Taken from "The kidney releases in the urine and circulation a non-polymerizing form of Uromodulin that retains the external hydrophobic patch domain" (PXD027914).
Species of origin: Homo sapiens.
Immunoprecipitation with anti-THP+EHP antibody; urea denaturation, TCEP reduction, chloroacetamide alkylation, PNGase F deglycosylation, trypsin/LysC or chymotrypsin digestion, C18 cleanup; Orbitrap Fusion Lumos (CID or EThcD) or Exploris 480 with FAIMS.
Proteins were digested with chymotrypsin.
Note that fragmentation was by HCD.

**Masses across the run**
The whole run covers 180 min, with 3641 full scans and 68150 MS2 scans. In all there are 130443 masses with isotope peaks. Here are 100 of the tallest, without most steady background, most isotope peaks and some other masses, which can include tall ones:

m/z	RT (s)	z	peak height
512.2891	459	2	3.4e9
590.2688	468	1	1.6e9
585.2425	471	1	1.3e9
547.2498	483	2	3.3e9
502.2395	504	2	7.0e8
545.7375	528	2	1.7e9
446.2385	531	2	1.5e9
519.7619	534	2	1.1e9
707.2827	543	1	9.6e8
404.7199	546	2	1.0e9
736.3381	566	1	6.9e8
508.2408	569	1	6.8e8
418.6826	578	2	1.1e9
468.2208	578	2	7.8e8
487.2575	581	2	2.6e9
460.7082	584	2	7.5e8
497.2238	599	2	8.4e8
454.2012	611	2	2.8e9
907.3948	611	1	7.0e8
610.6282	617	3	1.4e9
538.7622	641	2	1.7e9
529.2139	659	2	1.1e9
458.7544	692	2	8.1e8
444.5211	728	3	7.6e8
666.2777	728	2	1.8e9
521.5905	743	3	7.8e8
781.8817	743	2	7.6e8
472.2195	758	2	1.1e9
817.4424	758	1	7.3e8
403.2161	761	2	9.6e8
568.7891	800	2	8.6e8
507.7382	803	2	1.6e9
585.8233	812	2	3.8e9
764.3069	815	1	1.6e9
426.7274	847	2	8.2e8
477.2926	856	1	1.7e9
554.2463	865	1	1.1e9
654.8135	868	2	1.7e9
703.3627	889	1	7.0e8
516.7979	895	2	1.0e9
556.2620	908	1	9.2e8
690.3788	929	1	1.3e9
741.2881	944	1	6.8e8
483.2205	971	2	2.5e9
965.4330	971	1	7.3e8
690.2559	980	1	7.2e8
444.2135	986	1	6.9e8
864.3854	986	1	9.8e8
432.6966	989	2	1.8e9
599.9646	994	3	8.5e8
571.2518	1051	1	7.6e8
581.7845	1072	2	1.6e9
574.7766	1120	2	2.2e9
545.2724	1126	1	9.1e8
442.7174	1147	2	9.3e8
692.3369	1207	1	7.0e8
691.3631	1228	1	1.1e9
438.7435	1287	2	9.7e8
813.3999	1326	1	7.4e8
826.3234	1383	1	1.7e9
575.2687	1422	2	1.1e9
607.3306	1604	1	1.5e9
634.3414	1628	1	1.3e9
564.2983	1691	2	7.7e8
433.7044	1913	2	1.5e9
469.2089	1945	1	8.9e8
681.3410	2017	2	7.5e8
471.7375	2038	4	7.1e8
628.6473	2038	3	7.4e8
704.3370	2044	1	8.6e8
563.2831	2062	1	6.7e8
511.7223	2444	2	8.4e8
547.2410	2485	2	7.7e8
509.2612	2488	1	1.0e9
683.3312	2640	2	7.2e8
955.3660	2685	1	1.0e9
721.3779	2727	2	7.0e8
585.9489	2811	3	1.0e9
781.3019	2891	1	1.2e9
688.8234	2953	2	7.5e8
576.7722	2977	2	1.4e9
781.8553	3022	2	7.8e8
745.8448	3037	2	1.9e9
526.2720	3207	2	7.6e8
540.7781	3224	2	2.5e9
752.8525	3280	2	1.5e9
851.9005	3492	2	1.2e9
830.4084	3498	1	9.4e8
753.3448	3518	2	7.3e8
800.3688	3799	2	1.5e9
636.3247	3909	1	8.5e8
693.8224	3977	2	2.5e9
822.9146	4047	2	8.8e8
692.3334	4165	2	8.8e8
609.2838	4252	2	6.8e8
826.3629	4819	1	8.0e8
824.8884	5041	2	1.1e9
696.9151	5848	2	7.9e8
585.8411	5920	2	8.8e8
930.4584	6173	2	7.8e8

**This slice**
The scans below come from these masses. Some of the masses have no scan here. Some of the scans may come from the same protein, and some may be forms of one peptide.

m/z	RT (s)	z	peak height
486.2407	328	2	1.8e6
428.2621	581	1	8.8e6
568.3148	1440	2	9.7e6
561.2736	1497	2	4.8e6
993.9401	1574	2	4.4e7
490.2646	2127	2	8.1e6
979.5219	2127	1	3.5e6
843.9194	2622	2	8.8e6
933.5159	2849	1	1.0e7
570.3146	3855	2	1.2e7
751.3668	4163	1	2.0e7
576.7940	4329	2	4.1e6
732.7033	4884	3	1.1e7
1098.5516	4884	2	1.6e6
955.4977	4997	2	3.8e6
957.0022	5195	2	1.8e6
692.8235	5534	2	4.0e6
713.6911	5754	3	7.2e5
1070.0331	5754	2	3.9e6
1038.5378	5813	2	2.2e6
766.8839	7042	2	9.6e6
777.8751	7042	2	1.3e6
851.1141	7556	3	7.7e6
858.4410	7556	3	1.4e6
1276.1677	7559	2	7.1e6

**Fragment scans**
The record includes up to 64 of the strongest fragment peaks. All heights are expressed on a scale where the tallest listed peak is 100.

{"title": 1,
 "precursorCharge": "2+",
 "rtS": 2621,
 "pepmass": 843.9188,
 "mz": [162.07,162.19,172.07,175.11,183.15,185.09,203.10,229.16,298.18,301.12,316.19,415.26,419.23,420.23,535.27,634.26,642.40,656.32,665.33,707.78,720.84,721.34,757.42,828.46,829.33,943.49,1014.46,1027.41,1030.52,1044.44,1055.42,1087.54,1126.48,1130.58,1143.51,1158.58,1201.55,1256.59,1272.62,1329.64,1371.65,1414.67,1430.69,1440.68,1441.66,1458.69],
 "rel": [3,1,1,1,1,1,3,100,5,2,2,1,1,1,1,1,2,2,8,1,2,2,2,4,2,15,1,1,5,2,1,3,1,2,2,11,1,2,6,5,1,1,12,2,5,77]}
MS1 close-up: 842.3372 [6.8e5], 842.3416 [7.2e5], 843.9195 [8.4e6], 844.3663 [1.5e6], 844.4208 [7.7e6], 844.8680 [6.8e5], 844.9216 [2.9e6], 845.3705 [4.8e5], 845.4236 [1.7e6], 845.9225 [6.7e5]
Explained peaks:
y2 +PL 229.16
y12 1201.55
y14 +VA 1371.65
b2 +TT 203.10
b3 +I 316.19
b4 +V 415.26
b6 +AR 642.40
b7 +D 757.42
b8 +A 828.46
b9 +D 943.49
b10 +S 1030.52
b11 +G 1087.54
b12 +A 1158.58
b13 +N 1272.62
b14 +G 1329.64
b14++ 665.33
b15 +E 1458.69
b2-H2O 185.09
b3-H2O 298.18
b11-H2O++ 535.27
b14-H2O++ 656.32
b15-H2O 1440.68
b15-NH3 1441.66
b15-H2O++ 720.84
b15-NH3++ 721.34
a2 175.11
a12 1130.58
a15 1430.69
NG internal 172.07
NGE internal 301.12
Top candidate: TTIVARDADSGANGEPL
Estimated confidence: very high
From: Protocadherin-12 (PCDH12, Q9NPG4)

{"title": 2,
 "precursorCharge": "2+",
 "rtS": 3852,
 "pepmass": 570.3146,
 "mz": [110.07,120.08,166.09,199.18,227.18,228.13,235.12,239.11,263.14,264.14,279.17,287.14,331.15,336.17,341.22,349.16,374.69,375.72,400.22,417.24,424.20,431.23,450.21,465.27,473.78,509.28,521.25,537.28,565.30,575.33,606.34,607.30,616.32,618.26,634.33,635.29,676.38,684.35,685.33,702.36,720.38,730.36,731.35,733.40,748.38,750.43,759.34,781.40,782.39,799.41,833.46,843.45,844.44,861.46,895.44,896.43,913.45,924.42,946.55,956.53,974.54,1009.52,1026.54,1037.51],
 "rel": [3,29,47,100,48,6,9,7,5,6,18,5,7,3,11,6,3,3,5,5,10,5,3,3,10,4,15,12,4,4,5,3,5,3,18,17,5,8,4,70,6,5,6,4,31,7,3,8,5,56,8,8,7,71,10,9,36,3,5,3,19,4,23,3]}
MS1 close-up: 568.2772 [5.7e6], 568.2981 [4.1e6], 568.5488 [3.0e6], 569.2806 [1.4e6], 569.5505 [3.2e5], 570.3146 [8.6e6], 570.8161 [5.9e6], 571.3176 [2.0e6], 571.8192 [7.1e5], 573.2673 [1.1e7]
Explained peaks:
y1 +F 166.09
y2 +L 279.17
y5 +TGQ 565.30
y6 +H 702.36
y7 +P 799.41
y8 +N 913.45
y9 +L 1026.54
b2 +IL 227.18
b3 +N 341.22
b5 +PH 575.33
b6 +T 676.38
b7 +G 733.40
b8 +Q 861.46
b8++ 431.23
b9 +L 974.54
y6-H2O 684.35
y6-NH3 685.33
y7-H2O 781.40
y7-NH3 782.39
y8-H2O 895.44
y8-NH3 896.43
y9-NH3 1009.52
b8-H2O 843.45
b8-NH3 844.44
b9-H2O 956.53
a2 199.18
a8 833.46
a9 946.55
LN internal 228.13
PH internal 235.12
HT internal 239.11
TGQ internal 287.14
PHT internal 336.17
NPH internal 349.16
TGQL internal 400.22
HTGQ internal 424.20
NPHT internal 450.21
PHTGQ internal 521.25
PHTGQL internal 634.33
imm. H 110.07
imm. F 120.08
Top candidate: ILNPHTGQLF
Estimated confidence: very high
From: Protocadherin-12 (PCDH12, Q9NPG4)

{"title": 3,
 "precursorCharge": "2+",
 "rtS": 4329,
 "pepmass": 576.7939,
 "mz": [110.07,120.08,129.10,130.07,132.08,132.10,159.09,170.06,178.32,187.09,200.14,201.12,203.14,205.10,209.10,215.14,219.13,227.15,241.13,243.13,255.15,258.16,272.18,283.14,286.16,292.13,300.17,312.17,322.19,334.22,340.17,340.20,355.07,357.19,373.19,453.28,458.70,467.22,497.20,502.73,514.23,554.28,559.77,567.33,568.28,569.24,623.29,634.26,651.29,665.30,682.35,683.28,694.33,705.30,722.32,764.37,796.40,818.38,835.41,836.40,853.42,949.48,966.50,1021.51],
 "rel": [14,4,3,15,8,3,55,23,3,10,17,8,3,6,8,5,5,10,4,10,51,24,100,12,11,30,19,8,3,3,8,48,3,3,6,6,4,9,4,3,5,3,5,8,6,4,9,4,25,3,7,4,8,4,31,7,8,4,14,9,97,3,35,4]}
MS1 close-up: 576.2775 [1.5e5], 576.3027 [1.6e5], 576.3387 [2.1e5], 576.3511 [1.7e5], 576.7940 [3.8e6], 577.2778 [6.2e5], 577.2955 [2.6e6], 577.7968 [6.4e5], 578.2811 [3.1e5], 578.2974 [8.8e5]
Explained peaks:
y1 +L 132.10
y2 +A 203.14
y3 +H 340.20
y4 +I 453.28
y5 +N 567.33
y6 +D 682.35
y7 +N 796.40
y8 +G 853.42
y9 +L 966.50
b2 +WL 300.17
b3 +G 357.19
y3-H2O 322.19
y8-H2O 835.41
y8-NH3 836.40
y9-NH3 949.48
b5-NH3 569.24
b6-NH3 683.28
b8-NH3++ 467.22
b9-NH3++ 502.73
a2 272.18
p-NH3++ 568.28
HA internal 209.10
imm. H 110.07
imm. W 159.09
Top candidate: WLGNDNIHAL
Estimated confidence: very high
From: Ficolin-2 (FCN2, Q15485) (or a close relative)

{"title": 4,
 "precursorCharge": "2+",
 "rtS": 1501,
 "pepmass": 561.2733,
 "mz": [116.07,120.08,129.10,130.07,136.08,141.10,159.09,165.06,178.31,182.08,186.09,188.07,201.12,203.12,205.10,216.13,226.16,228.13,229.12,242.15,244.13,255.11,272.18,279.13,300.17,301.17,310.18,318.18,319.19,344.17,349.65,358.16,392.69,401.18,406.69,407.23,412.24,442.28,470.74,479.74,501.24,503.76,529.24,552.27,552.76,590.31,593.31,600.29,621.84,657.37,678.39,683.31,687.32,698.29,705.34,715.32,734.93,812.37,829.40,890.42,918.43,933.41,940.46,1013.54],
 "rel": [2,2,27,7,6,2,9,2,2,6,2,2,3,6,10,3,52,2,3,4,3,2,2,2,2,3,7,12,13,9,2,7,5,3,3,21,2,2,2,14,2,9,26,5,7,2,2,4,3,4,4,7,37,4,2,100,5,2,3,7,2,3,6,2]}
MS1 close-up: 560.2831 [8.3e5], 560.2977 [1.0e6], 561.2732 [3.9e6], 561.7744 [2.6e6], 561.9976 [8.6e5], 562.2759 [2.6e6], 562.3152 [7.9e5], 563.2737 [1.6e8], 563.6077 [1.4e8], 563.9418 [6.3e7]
Explained peaks:
y1 +Y 182.08
y2 +K 310.18
y3 +P 407.23
y4 +W 593.31
y7++ +REQ 503.76
b3 +DRE 401.18
b4 +Q 529.24
b5 +W 715.32
b5++ 358.16
b6 +P 812.37
b6++ 406.69
b7 +K 940.46
b7++ 470.74
b2-NH3 255.11
b5-NH3 698.29
b5-NH3++ 349.65
a4 501.24
a5 687.32
p-H2O++ 552.27
p-NH3++ 552.76
PK internal 226.16
WPK internal 412.24
REQW internal 600.29
imm. Y 136.08
imm. W 159.09
Top candidate: DREQWPKY
Estimated confidence: very high
From: Protocadherin-12 (PCDH12, Q9NPG4)

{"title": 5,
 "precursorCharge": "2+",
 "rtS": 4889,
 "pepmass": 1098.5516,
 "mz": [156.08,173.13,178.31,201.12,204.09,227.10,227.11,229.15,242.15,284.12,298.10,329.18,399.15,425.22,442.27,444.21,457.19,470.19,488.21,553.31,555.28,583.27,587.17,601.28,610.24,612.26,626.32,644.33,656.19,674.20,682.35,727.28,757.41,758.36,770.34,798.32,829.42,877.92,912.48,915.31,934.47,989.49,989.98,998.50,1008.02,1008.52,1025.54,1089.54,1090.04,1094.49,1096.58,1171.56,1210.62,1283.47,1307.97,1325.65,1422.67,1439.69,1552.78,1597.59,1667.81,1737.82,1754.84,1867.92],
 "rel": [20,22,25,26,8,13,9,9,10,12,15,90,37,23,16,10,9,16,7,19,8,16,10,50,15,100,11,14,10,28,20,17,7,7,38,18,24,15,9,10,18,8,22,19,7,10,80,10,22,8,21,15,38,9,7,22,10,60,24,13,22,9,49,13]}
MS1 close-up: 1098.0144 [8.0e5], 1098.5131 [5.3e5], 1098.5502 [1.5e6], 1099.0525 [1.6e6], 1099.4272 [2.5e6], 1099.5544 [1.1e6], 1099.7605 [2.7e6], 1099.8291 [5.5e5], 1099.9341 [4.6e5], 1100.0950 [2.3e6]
Explained peaks:
y3 +SRY 425.22
y4 +K 553.31
y5 +E 682.35
y6 +F 829.42
y8 +PV 1025.54
y9 +A 1096.58
y10 +N 1210.62
y11 +D 1325.65
y12 +N 1439.69
y13 +I 1552.78
y14 +D 1667.81
y15 +S 1754.84
y15++ 877.92
y16 +I 1867.92
y16++ 934.47
y17++ +Q 998.50
b2 +SI 201.12
b3 +Q 329.18
b4 +I 442.27
b6 +SD 644.33
b7 +I 757.41
b11 1171.56
b18++ 1008.02
y8-NH3 1008.52
y12-NH3 1422.67
y15-NH3 1737.82
y17-H2O++ 989.49
y17-NH3++ 989.98
b6-H2O 626.32
a2 173.13
p-H2O++ 1089.54
p-NH3++ 1090.04
IQ internal 242.15
QISD internal 444.21
Top candidate: SIQISDINDNAPVFEKSRY
Estimated confidence: very high
From: Protocadherin-12 (PCDH12, Q9NPG4)

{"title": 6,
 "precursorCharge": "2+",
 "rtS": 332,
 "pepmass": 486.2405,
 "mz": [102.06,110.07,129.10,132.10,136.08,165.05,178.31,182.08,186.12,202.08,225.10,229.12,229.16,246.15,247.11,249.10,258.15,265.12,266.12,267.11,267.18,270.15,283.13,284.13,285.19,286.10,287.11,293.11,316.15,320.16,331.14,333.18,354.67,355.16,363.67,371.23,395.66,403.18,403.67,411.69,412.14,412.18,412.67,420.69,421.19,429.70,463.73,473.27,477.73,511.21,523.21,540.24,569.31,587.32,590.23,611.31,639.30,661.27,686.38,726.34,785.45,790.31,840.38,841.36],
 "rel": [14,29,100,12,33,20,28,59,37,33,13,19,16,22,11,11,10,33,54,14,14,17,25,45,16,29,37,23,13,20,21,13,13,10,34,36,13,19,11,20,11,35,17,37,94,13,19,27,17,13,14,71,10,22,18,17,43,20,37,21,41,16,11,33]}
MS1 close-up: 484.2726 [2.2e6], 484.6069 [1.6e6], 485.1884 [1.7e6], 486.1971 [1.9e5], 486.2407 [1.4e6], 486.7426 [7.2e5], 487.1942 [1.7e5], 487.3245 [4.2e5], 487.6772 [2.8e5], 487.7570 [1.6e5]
Explained peaks:
y1 +L 132.10
y2 +N 246.15
y3 +S 333.18
y5 +HV 569.31
b3 +KNC[+57.0215] 403.18
b4 +H 540.24
b5 +V 639.30
b5++ 320.16
b6 +S 726.34
b6++ 363.67
b7 +N 840.38
b7++ 420.69
y2-NH3 229.12
y3-NH3 316.15
b4-NH3 523.21
b6-H2O++ 354.67
b6-NH3++ 355.16
b7-H2O++ 411.69
b7-NH3++ 412.18
a5 611.31
p-NH3++ 477.73
NC[+57.0215]H internal 412.14
NC[+57.0215]HV internal 511.21
imm. H 110.07
Top candidate: KNC[+57.0215]HVSNL
Estimated confidence: very high
From: Ficolin-2 (FCN2, Q15485)

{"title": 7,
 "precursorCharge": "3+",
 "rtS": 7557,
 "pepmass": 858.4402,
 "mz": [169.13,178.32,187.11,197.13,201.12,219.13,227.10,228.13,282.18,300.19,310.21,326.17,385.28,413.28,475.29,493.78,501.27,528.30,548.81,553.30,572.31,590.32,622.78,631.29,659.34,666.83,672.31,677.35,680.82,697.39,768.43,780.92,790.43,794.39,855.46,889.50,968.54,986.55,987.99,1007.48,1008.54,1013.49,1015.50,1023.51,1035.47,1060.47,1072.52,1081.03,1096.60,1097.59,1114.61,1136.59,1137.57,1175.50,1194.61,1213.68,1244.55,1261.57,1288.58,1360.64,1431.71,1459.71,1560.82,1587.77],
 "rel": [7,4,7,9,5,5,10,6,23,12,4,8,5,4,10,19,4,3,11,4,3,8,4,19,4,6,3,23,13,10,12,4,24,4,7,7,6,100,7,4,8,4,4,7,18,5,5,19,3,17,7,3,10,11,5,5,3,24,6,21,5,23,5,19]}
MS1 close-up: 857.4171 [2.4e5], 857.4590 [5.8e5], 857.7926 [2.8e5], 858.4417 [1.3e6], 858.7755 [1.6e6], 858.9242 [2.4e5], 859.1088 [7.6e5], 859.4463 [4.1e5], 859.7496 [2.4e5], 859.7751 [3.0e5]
Explained peaks:
y2 +SL 219.13
y5 +GKA 475.29
y6 +D 590.32
y7 +S 677.35
y8 +L 790.43
y9 +V 889.50
y10 +P 986.55
y10++ 493.78
y11 +Q 1114.61
y12 +V 1213.68
y15 +PE[+21.9819]V 1560.82
y15++ 780.92
y19++ 987.99
y20++ +A 1023.51
y21++ +D 1081.03
y22++ +L 1137.57
b2 +VS 187.11
b3 +L 300.19
b4 +L 413.28
b5 +D 528.30
b10 1013.49
b12 +PE[+21.9819] 1261.57
b13 +V 1360.64
b14 +V 1459.71
b15 +Q 1587.77
y2-H2O 201.12
y6-H2O 572.31
y7-H2O 659.34
y10-H2O 968.54
y11-H2O 1096.60
y11-NH3 1097.59
y11-H2O++ 548.81
y21-NH3++ 1072.52
b3-H2O 282.18
b12-NH3 1244.55
a4 385.28
a14 1431.71
PV-CO internal 169.13
PV internal 197.13
VQ internal 228.13
PVL internal 310.21
Top candidate: VSLLDANDNAPEVVQPVLSDGKASL with a sodium ion in place of a proton (+21.982 Da); the site is not settled
Estimated confidence: high
From: Protocadherin-12 (PCDH12, Q9NPG4)

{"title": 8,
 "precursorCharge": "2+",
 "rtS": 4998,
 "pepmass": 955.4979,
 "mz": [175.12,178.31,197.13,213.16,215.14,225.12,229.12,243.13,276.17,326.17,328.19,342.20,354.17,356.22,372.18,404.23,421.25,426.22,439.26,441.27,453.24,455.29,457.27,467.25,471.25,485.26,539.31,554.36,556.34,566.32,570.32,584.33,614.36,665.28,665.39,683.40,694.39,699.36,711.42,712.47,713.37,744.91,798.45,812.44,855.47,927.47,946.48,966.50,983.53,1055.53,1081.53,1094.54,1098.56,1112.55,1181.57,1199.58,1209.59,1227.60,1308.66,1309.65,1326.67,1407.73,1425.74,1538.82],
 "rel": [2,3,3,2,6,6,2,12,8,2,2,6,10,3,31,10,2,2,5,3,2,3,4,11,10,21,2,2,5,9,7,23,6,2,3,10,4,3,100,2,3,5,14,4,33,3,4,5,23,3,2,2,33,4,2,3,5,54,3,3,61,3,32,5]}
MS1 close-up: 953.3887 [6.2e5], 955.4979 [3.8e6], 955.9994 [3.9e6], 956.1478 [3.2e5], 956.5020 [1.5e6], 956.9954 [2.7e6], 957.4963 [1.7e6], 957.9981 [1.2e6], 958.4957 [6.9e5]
Explained peaks:
y1 +R 175.12
y2 +T 276.17
y3 +Q 404.23
y5 +PL 614.36
y6 +P 711.42
y7 +S 798.45
y8 +G 855.47
y9 +Q 983.53
y10 +D 1098.56
y11 +E 1227.60
y12 +V 1326.67
y13 +V 1425.74
y13++ 713.37
y14 +I 1538.82
b2 +EL 243.13
b3 +E 372.18
b4 +I 485.26
b5 +V 584.33
b6 +V 683.40
b7 +E 812.44
b8 +D 927.47
b9 +Q 1055.53
b10 +G 1112.55
b11 +S 1199.58
y6-NH3 694.39
y9-NH3 966.50
y10-NH3 1081.53
y11-H2O 1209.59
y12-H2O 1308.66
y12-NH3 1309.65
y13-H2O 1407.73
b2-H2O 225.12
b3-H2O 354.17
b4-H2O 467.25
b5-H2O 566.32
b6-H2O 665.39
b10-H2O 1094.54
b11-H2O 1181.57
a2 215.14
a4 457.27
a5 556.34
IV internal 213.16
VE internal 229.12
VVE internal 328.19
EIV internal 342.20
LEI internal 356.22
EIVV internal 441.27
LEIV internal 455.29
Top candidate: ELEIVVEDQGSPPLQTR
Estimated confidence: very high
From: Protocadherin-12 (PCDH12, Q9NPG4)

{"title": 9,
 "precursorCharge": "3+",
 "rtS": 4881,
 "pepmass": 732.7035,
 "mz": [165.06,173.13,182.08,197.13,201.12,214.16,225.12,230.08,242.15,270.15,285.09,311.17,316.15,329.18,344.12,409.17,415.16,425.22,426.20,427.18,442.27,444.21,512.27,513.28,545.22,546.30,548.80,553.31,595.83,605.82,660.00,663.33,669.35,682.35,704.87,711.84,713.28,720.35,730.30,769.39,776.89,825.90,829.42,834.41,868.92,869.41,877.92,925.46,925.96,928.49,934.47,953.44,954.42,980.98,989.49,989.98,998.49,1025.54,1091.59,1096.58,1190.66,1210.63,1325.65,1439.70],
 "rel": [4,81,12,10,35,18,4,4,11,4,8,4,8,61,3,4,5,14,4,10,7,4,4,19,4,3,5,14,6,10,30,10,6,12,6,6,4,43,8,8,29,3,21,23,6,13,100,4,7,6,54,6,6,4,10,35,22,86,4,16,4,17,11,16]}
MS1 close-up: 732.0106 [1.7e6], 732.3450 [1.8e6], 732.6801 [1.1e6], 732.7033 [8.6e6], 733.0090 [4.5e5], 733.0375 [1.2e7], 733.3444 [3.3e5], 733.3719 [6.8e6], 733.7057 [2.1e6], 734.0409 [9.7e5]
Same neutral mass as scan 5, in a different charge state and at about the same time. Recurring here: scan 5's y8, y9, y10, y11, y12, y15++, y16++ and y17++.
Explained peaks:
y1 +Y 182.08
y3 +SR 425.22
y4 +K 553.31
y5 +E 682.35
y6 +F 829.42
y7 +V 928.49
y8 +P 1025.54
y8++ 513.28
y9 +A 1096.58
y9++ 548.80
y10 +N 1210.63
y10++ 605.82
y11 +D 1325.65
y11++ 663.33
y12 +N 1439.70
y12++ 720.35
y13++ +I 776.89
y14++ +D 834.41
y15++ +S 877.92
y16++ +I 934.47
y17++ +Q 998.49
b2 +SI 201.12
b3 +Q 329.18
b4 +I 442.27
y12-NH3++ 711.84
y14-NH3++ 825.90
y15-H2O++ 868.92
y15-NH3++ 869.41
y16-H2O++ 925.46
y16-NH3++ 925.96
y17-H2O++ 989.49
y17-NH3++ 989.98
b3-H2O 311.17
b5-NH3 512.27
a2 173.13
PV internal 197.13
IQ-CO internal 214.16
ND internal 230.08
IQ internal 242.15
ISD internal 316.15
NDN internal 344.12
NDNA internal 415.16
QISD internal 444.21
Top candidate: SIQISDINDNAPVFEKSRY
Estimated confidence: very high
From: Protocadherin-12 (PCDH12, Q9NPG4)

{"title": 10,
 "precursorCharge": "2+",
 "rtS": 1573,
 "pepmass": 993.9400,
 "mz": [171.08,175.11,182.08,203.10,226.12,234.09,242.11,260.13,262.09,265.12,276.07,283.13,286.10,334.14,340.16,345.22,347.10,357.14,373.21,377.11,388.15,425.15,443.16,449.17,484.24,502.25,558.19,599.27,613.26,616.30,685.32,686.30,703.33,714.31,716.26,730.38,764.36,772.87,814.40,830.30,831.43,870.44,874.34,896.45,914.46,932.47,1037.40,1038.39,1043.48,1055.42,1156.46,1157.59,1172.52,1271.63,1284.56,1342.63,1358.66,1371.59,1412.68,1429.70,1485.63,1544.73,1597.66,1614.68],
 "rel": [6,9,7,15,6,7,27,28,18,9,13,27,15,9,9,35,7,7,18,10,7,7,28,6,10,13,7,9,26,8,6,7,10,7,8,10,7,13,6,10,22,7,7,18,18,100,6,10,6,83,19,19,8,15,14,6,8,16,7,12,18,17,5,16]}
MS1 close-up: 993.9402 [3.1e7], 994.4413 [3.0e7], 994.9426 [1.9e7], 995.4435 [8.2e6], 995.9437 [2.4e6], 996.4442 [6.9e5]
Explained peaks:
y1 +Y 182.08
y2 +T 283.13
y3 +C[+57.0215] 443.16
y4 +D 558.19
y6 +SA 716.26
y7 +N 830.30
y9 +PQ 1055.42
y10 +T 1156.46
y11 +K 1284.56
y12 +S 1371.59
y12++ 686.30
y13 +N 1485.63
y14 +E 1614.68
b2 +TT 203.10
b3 +G 260.13
b4 +I 373.21
b5 +E 502.25
b6 +N 616.30
b7 +S 703.33
b8 +K 831.43
b9 +T 932.47
b11 +PQ 1157.59
b12 +N 1271.63
b13 +S 1358.66
b14 +A 1429.70
b15 +D 1544.73
b15++ 772.87
y2-H2O 265.12
y3-H2O 425.15
y9-H2O 1037.40
y9-NH3 1038.39
y14-NH3 1597.66
b3-H2O 242.11
b5-H2O 484.24
b6-NH3 599.27
b7-H2O 685.32
b8-NH3 814.40
b9-H2O 914.46
b14-NH3 1412.68
b15-NH3++ 764.36
a2 175.11
a4 345.22
PQ internal 226.12
C[+57.0215]T-CO internal 234.09
C[+57.0215]T internal 262.09
DC[+57.0215] internal 276.07
PQN internal 340.16
ADC[+57.0215] internal 347.10
DC[+57.0215]T internal 377.11
NSAD internal 388.15
PQNSAD internal 613.26
Top candidate: TTGIENSKTPQNSADC[+57.0215]TY
Estimated confidence: very high

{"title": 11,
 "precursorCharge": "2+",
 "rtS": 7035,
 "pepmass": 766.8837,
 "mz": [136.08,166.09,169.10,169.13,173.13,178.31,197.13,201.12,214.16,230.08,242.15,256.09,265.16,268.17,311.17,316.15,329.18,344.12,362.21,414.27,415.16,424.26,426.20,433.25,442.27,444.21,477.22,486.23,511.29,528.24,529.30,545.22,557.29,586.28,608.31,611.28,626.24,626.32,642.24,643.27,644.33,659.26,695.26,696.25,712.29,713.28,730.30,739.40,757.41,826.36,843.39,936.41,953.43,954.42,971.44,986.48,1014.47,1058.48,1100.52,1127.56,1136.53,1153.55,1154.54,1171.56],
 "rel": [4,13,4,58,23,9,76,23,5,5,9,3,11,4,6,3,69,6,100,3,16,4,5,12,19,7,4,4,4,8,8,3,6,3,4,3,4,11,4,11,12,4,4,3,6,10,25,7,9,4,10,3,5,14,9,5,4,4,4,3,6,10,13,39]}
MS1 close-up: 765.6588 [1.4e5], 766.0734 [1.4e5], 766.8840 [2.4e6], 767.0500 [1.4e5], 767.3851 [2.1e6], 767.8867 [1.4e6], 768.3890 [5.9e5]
Relative to scan 5, this peptide measures about 663.34 Da lighter. Shared peaks include scan 5's b2, b3, b4, b6, b7 and b11. Moved by the same mass: scan 5's y6 to 166.09 (y1 here), y8 to 362.21 (y3 here), y9 to 433.25 (y4 here).
Explained peaks:
y1 +F 166.09
y2 +V 265.16
y3 +P 362.21
y4 +A 433.25
b2 +SI 201.12
b3 +Q 329.18
b4 +I 442.27
b5 +S 529.30
b6 +D 644.33
b7 +I 757.41
b9 +ND 986.48
b10 +N 1100.52
b11 +A 1171.56
b3-H2O 311.17
b4-H2O 424.26
b5-H2O 511.29
b6-H2O 626.32
b7-H2O 739.40
b11-H2O 1153.55
b11-NH3 1154.54
a2 173.13
a4 414.27
AP internal 169.10
PV-CO internal 169.13
PV internal 197.13
IQ-CO internal 214.16
ND internal 230.08
IQ internal 242.15
APV internal 268.17
ISD internal 316.15
NDN internal 344.12
NDNA internal 415.16
QISD internal 444.21
Top candidate: SIQISDINDNAPVF
Estimated confidence: very high
From: Protocadherin-12 (PCDH12, Q9NPG4)

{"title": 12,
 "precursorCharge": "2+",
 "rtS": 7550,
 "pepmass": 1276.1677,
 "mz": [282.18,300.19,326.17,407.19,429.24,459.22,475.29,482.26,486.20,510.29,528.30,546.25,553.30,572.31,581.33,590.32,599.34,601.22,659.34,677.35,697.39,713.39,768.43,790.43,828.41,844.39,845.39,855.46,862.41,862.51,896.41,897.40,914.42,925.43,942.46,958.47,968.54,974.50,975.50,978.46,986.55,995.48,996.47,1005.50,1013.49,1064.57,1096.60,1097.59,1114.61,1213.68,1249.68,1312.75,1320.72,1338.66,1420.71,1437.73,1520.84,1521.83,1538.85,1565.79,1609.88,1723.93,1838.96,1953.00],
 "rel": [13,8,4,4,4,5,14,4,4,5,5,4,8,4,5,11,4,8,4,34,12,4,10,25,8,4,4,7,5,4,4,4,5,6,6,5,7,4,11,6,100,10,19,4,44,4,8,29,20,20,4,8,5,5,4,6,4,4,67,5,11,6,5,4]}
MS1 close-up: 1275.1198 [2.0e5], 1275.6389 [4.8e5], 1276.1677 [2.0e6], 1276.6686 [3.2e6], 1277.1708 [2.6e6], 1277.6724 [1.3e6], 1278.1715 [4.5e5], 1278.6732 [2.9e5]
Against scan 7, this peptide measures about 21.98 Da lighter. The peaks in common include that scan's b10, y5, y6, y7, y8, y10, y11 and y12. Moved by the same mass: that scan's b13 to 1338.66, b14 to 1437.73, b15 to 1565.79, y15 to 1538.85.
Explained peaks:
y5 475.29
y6 +D 590.32
y7 +S 677.35
y8 +L 790.43
y10 +PV 986.55
y11 +Q 1114.61
y12 +V 1213.68
y13 +V 1312.75
y15 +PE 1538.85
y16 +A 1609.88
y17 +N 1723.93
y18 +D 1838.96
y19 +N 1953.00
b3 +VSL 300.19
b5 +LD 528.30
b6 +A 599.34
b7 +N 713.39
b8 +D 828.41
b9 +N 942.46
b10 +A 1013.49
b13 +PEV 1338.66
b14 +V 1437.73
b15 +Q 1565.79
y6-H2O 572.31
y7-H2O 659.34
y10-H2O 968.54
y11-H2O 1096.60
y11-NH3 1097.59
y15-H2O 1520.84
y15-NH3 1521.83
b3-H2O 282.18
b5-H2O 510.29
b6-H2O 581.33
b9-NH3 925.43
b10-H2O 995.48
b10-NH3 996.47
b14-NH3 1420.71
PEV internal 326.17
SLLD internal 429.24
PEVVQ internal 553.30
Top candidate: VSLLDANDNAPEVVQPVLSDGKASL
Estimated confidence: very high
From: Protocadherin-12 (PCDH12, Q9NPG4)

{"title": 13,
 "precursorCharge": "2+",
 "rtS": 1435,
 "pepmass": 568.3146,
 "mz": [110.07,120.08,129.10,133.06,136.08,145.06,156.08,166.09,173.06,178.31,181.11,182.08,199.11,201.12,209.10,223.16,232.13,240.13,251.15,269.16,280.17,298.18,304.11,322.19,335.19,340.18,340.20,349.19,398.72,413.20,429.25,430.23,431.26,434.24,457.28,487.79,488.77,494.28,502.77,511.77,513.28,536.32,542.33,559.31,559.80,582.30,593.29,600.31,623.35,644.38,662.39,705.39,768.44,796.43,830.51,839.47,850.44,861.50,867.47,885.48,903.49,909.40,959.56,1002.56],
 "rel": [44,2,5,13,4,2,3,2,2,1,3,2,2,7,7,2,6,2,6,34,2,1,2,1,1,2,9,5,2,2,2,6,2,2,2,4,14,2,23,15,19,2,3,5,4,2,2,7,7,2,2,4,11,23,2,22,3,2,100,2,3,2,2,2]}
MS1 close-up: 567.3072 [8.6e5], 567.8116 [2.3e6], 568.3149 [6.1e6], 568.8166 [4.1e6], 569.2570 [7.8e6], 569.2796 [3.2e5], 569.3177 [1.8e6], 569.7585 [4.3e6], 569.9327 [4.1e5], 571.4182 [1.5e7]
Explained peaks:
y2 +HL 269.16
y3 +A 340.20
y5 +PV 536.32
y6 +S 623.35
b4 513.28
b5 +S 600.31
b6++ +P 349.19
b7 +V 796.43
b7++ 398.72
b8 +A 867.47
b8++ 434.24
b9++ +H 502.77
y2-H2O 251.15
y3-H2O 322.19
b5-H2O 582.30
b6-H2O++ 340.18
b8-NH3 850.44
a7 768.44
a8 839.47
p-H2O++ 559.31
p-NH3++ 559.80
AH-CO internal 181.11
AH internal 209.10
imm. H 110.07
Top candidate: RIQDSPVAHL
Estimated confidence: very high
From: Protocadherin-12 (PCDH12, Q9NPG4)

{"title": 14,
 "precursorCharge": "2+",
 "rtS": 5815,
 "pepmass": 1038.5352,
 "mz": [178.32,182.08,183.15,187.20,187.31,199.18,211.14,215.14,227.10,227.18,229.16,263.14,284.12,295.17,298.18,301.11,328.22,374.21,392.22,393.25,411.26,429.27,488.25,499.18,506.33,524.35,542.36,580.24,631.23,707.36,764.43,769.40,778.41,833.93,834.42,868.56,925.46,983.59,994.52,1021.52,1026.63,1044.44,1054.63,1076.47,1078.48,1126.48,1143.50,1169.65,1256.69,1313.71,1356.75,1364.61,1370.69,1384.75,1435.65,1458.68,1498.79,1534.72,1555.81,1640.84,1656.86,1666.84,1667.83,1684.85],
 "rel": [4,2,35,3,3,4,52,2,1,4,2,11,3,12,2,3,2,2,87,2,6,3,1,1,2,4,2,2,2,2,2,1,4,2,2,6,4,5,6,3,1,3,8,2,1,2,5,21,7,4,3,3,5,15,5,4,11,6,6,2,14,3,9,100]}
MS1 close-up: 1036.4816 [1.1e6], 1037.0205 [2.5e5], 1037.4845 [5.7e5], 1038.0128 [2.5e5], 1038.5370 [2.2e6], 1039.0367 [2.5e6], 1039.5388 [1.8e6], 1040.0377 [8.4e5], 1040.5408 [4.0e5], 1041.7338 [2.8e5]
Explained peaks:
y1 +Y 182.08
y2 +L 295.17
y3 +P 392.22
y13 1364.61
y14 +A 1435.65
y15 +V 1534.72
b2 +LL 227.18
b3 +T 328.22
b4 +T 429.27
b5 +I 542.36
b8 +VAR 868.56
b9 +D 983.59
b10 +A 1054.63
b11 +D 1169.65
b12 +S 1256.69
b13 +G 1313.71
b14 +A 1384.75
b15 +N 1498.79
b16 +G 1555.81
b16++ 778.41
b17 +E 1684.85
y3-H2O 374.21
b4-H2O 411.26
b5-H2O 524.35
b16-H2O++ 769.40
b17-H2O 1666.84
b17-NH3 1667.83
b17-H2O++ 833.93
b17-NH3++ 834.42
a2 199.18
a10 1026.63
a14 1356.75
a17 1656.86
PL-CO internal 183.15
PL internal 211.14
LT internal 215.14
EP internal 227.10
GEP internal 284.12
NGE internal 301.11
Top candidate: LLTTIVARDADSGANGEPLY
Estimated confidence: very high
From: Protocadherin-12 (PCDH12, Q9NPG4)

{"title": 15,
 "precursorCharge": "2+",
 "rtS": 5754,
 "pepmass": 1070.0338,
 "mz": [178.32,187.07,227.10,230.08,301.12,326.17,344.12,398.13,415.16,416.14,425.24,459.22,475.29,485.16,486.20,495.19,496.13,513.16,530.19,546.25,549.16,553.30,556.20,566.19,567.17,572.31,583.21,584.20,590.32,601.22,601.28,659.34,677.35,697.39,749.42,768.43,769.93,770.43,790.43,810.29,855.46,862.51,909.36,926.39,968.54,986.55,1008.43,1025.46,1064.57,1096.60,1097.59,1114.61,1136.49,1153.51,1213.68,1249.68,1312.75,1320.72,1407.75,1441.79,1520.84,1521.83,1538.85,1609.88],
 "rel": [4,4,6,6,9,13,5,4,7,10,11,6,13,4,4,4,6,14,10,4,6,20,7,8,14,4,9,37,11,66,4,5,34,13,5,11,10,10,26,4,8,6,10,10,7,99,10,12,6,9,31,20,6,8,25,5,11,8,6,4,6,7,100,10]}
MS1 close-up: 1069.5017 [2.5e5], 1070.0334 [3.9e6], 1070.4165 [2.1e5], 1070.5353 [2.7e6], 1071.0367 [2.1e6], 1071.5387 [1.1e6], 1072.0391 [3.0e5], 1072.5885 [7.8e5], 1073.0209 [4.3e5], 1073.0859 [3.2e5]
Against scan 12, the neutral mass is about 412.27 Da lighter. Recurring here: scan 12's y7, y8, y10, y11, y12, y13, y15 and y16. Moved by the same mass: scan 12's b6 to 187.07 (b2 here), b7 to 301.12 (b3 here), b8 to 416.14 (b4 here), b9 to 530.19 (b5 here), b10 to 601.22 (b6 here).
Explained peaks:
y5 475.29
y6 +D 590.32
y7 +S 677.35
y8 +L 790.43
y10 +PV 986.55
y11 +Q 1114.61
y12 +V 1213.68
y13 +V 1312.75
y14 +E 1441.79
y15 +P 1538.85
y15++ 769.93
y16 +A 1609.88
b2 +DA 187.07
b3 +N 301.12
b4 +D 416.14
b5 +N 530.19
b6 +A 601.22
b9 +PEV 926.39
b10 +V 1025.46
b11 +Q 1153.51
y6-H2O 572.31
y7-H2O 659.34
y10-H2O 968.54
y11-H2O 1096.60
y11-NH3 1097.59
y15-H2O 1520.84
y15-NH3 1521.83
b4-H2O 398.13
b5-NH3 513.16
b6-H2O 583.21
b6-NH3 584.20
b8-NH3 810.29
b9-NH3 909.36
b10-NH3 1008.43
b11-NH3 1136.49
PE internal 227.10
ND internal 230.08
PEV internal 326.17
NDN internal 344.12
ANDN internal 415.16
PEVV internal 425.24
PEVVQ internal 553.30
y15++ isotope 770.43
Top candidate: DANDNAPEVVQPVLSDGKASL
Estimated confidence: very high
From: Protocadherin-12 (PCDH12, Q9NPG4)

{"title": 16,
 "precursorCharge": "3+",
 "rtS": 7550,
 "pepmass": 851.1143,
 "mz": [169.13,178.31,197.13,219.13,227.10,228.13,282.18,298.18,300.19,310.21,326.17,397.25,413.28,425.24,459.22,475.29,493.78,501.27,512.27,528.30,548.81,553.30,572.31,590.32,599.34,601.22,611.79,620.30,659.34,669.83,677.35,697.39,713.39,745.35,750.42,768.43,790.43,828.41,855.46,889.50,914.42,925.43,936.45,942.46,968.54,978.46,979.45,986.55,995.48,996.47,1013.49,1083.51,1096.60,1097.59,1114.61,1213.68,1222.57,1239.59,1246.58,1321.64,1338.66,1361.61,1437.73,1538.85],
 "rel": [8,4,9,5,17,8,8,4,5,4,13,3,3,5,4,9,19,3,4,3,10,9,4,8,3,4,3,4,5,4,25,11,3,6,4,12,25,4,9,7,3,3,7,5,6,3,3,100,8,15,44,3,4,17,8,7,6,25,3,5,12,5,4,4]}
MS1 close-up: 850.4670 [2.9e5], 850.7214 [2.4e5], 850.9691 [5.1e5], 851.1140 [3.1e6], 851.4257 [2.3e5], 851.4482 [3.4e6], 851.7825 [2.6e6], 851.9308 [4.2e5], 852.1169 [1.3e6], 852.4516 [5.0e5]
Same neutral mass as scan 12, at another charge and at about the same time. Recurring here: that scan's y5, y6, y7, y8, y10, y11, y12 and y15.
Explained peaks:
y2 +SL 219.13
y5 +GKA 475.29
y6 +D 590.32
y7 +S 677.35
y8 +L 790.43
y9 +V 889.50
y10 +P 986.55
y10++ 493.78
y11 +Q 1114.61
y12 +V 1213.68
y15 +PEV 1538.85
b3 +VSL 300.19
b4 +L 413.28
b5 +D 528.30
b6 +A 599.34
b7 +N 713.39
b8 +D 828.41
b9 +N 942.46
b10 +A 1013.49
b12 +PE 1239.59
b13 +V 1338.66
b14 +V 1437.73
y6-H2O 572.31
y7-H2O 659.34
y10-H2O 968.54
y11-H2O 1096.60
y11-NH3 1097.59
y11-H2O++ 548.81
b3-H2O 282.18
b9-NH3 925.43
b10-H2O 995.48
b10-NH3 996.47
b12-NH3 1222.57
b13-NH3 1321.64
PV-CO internal 169.13
PV internal 197.13
PE internal 227.10
VQ internal 228.13
PVL internal 310.21
PEV internal 326.17
PVLS internal 397.25
PEVV internal 425.24
PVLSD internal 512.27
PEVVQ internal 553.30
Top candidate: VSLLDANDNAPEVVQPVLSDGKASL
Estimated confidence: very high
From: Protocadherin-12 (PCDH12, Q9NPG4)

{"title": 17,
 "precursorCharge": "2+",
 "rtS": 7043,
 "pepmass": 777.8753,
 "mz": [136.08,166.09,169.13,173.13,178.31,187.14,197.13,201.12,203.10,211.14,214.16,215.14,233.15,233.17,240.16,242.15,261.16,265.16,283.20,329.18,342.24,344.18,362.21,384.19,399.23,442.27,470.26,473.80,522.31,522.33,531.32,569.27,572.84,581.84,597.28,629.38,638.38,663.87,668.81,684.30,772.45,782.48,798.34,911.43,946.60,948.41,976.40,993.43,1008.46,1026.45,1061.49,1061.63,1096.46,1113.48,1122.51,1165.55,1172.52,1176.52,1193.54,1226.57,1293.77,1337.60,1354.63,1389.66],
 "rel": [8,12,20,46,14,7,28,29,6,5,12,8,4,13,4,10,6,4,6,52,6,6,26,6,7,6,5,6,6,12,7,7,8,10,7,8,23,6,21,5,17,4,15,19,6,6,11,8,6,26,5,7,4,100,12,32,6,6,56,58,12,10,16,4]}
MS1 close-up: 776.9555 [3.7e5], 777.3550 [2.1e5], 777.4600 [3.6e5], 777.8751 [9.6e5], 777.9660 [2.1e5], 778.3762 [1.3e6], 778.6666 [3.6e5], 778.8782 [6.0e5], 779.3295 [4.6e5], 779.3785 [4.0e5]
Against scan 11, the neutral mass is about 21.98 Da heavier. Shared peaks include that scan's b2, b3, b4, y1, y2 and y3. Shifted by that mass: that scan's b9 to 1008.46, b10 to 1122.51, b11 to 1193.54.
Explained peaks:
y1 +F 166.09
y2 +V 265.16
y3 +P 362.21
y6 +D[+21.9819]NA 684.30
y7 +N 798.34
y8 +I 911.43
y9 +D 1026.45
y10 +S 1113.48
y11 +I 1226.57
y12 +Q 1354.63
b2 +SI 201.12
b3 +Q 329.18
b4 +I 442.27
b9 1008.46
b10 +N 1122.51
b11 +A 1193.54
b13 +PV 1389.66
y10-NH3 1096.46
y12-NH3 1337.60
b11-NH3 1176.52
a2 173.13
a11 1165.55
PV-CO internal 169.13
PV internal 197.13
IQ-CO internal 214.16
IQ internal 242.15
Top candidate: SIQISDINDNAPVF + a sodium ion in place of a proton (+21.982 Da) (site open)
Estimated confidence: high
From: Protocadherin-12 (PCDH12, Q9NPG4)

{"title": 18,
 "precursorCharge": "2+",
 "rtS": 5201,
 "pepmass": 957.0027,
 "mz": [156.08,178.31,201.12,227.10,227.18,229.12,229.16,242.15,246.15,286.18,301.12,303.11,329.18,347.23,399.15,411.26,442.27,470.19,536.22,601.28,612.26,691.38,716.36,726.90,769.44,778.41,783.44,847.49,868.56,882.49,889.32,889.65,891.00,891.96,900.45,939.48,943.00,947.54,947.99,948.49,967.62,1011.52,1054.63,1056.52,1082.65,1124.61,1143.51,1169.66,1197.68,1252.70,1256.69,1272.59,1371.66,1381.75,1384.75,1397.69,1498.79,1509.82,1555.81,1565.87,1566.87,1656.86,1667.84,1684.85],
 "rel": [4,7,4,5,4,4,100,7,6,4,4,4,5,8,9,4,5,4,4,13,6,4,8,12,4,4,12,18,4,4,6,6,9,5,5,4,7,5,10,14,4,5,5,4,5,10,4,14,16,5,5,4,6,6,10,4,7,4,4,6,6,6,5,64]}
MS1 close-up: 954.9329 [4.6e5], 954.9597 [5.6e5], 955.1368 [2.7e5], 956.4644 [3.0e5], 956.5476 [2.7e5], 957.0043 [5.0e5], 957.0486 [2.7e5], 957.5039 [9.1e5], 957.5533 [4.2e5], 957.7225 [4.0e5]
Against scan 14, this peptide measures about 163.06 Da lighter. The peaks in common include that scan's b10, b11, b12, b14, b15, b16, b16++ and b17. Shifted by that mass: that scan's y3 to 229.16 (y2 here), y14 to 1272.59 (y13 here), y15 to 1371.66 (y14 here).
Explained peaks:
y2 +PL 229.16
y13 1272.59
y14 +V 1371.66
y18++ 900.45
b2 +LL 227.18
b8 868.56
b10 +DA 1054.63
b11 +D 1169.66
b12 +S 1256.69
b14 +GA 1384.75
b15 +N 1498.79
b16 +G 1555.81
b16++ 778.41
b17 +E 1684.85
y18-NH3++ 891.96
b4-H2O 411.26
b17-NH3 1667.84
a17 1656.86
p-H2O++ 947.99
p-NH3++ 948.49
EP internal 227.10
NGE internal 301.12
Top candidate: LLTTIVARDADSGANGEPL
Estimated confidence: very high
From: Protocadherin-12 (PCDH12, Q9NPG4)

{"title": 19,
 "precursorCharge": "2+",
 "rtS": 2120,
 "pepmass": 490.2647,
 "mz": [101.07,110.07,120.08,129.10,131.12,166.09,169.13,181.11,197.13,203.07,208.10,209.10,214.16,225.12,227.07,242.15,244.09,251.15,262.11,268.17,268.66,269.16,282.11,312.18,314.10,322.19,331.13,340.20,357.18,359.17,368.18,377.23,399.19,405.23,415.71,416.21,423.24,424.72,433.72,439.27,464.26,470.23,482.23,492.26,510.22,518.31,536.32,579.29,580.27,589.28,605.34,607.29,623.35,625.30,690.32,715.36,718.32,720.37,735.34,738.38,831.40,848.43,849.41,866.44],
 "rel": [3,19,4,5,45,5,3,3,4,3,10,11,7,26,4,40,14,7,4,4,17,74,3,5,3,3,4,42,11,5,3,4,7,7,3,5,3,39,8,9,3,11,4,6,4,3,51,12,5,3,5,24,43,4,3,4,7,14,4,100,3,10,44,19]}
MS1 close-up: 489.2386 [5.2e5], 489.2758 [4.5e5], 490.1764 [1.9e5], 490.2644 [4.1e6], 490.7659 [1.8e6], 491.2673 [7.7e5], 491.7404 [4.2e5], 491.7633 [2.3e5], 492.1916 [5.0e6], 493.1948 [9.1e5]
Compared with scan 13, the neutral mass is about 156.10 Da lighter. Recurring here: that scan's y2, y3, y5 and y6. Shifted by that mass, divided by the ion's charge: that scan's b4 to 357.18 (b3 here), b9++ to 424.72 (b8++ here).
Explained peaks:
y2 +HL 269.16
y3 +A 340.20
y4 +V 439.27
y5 +P 536.32
y5++ 268.66
y6 +S 623.35
y6++ 312.18
y7 +D 738.38
y8 +Q 866.44
y8++ 433.72
b2 +IQ 242.15
b3 +D 357.18
b8 848.43
b8++ 424.72
y2-H2O 251.15
y3-H2O 322.19
y6-H2O 605.34
y7-H2O 720.37
y8-NH3 849.41
b2-NH3 225.12
b8-NH3 831.40
b8-H2O++ 415.71
b8-NH3++ 416.21
a2 214.16
PV-CO internal 169.13
AH-CO internal 181.11
PV internal 197.13
DS internal 203.07
AH internal 209.10
QD internal 244.09
PVA internal 268.17
QDS internal 331.13
DSPV internal 399.19
PVAH internal 405.23
imm. Q 101.07
imm. H 110.07
Top candidate: IQDSPVAHL
Estimated confidence: very high
From: Protocadherin-12 (PCDH12, Q9NPG4)

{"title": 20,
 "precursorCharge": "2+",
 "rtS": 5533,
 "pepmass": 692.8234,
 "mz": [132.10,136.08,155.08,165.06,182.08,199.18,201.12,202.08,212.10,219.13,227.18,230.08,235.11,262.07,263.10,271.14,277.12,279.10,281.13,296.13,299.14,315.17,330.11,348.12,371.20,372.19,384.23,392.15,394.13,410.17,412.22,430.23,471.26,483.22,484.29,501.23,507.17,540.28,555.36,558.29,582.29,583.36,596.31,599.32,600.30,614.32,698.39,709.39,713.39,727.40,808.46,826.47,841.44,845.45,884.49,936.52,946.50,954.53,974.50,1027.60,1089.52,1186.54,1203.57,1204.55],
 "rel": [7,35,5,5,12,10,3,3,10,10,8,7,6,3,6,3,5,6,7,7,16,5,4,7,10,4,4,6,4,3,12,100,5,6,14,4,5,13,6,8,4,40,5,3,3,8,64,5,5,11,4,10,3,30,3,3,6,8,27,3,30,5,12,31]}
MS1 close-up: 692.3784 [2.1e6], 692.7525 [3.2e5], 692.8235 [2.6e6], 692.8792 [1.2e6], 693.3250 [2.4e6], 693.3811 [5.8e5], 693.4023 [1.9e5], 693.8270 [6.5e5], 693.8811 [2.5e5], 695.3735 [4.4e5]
Explained peaks:
y1 +Y 182.08
y2 +N 296.13
b3 +RVD 371.20
b4 +L 484.29
b5 +V 583.36
b6 +D 698.39
b7 +F 845.45
b8 +E 974.50
b9 +D 1089.52
b10 +N 1203.57
y2-NH3 279.10
y3-NH3 394.13
b10-NH3 1186.54
a5 555.36
a8 946.50
DN-CO internal 202.08
DN internal 230.08
DF-CO internal 235.11
DF internal 263.10
FE internal 277.12
DFE internal 392.15
DFED internal 507.17
imm. Y 136.08
Top candidate: RVDLVDFEDNY
Estimated confidence: very high
From: Ficolin-2 (FCN2, Q15485)

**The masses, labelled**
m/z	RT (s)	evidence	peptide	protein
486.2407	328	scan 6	KNC[+57.0215]HVSNL	FCN2
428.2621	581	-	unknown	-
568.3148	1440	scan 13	RIQDSPVAHL	PCDH12
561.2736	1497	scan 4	DREQWPKY	PCDH12
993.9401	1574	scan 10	TTGIENSKTPQNSADC[+57.0215]TY	-
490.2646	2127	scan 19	IQDSPVAHL	PCDH12
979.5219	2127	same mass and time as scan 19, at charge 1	IQDSPVAHL	PCDH12
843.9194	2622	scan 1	TTIVARDADSGANGEPL	PCDH12
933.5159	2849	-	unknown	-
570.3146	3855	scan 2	ILNPHTGQLF	PCDH12
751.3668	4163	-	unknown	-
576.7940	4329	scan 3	WLGNDNIHAL	FCN2 (or a close relative)
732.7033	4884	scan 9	SIQISDINDNAPVFEKSRY	PCDH12
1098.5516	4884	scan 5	SIQISDINDNAPVFEKSRY	PCDH12
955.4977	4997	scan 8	ELEIVVEDQGSPPLQTR	PCDH12
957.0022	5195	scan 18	LLTTIVARDADSGANGEPL	PCDH12
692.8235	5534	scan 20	RVDLVDFEDNY	FCN2
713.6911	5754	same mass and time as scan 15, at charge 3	DANDNAPEVVQPVLSDGKASL	PCDH12
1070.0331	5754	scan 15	DANDNAPEVVQPVLSDGKASL	PCDH12
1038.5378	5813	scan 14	LLTTIVARDADSGANGEPLY	PCDH12
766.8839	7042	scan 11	SIQISDINDNAPVF	PCDH12
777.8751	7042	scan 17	SIQISDINDNAPVF, carrying a sodium ion in place of a proton (+21.982 Da) at an undetermined site	PCDH12
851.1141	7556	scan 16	VSLLDANDNAPEVVQPVLSDGKASL	PCDH12
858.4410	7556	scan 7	VSLLDANDNAPEVVQPVLSDGKASL, carrying a sodium ion in place of a proton (+21.982 Da) at an undetermined site	PCDH12
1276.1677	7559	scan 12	VSLLDANDNAPEVVQPVLSDGKASL	PCDH12

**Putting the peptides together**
- Scans 1, 2, 4, 5, 7, 8, 9, 11, 12, 13, 14, 15, 16, 17, 18 and 19: 12 peptides of Protocadherin-12 (PCDH12, Q9NPG4). These scans cover residues 419-426, 447-465, 498-507, 553-577, 617-636, 648-657 and 672-688 of its 1184 residues.
- Scans 3, 6 and 20: 3 peptides of Ficolin-2 (FCN2, Q15485). These scans cover residues 174-183, 192-202 and 268-275 of its 313 residues. 1 of the peptides could also come from a close relative.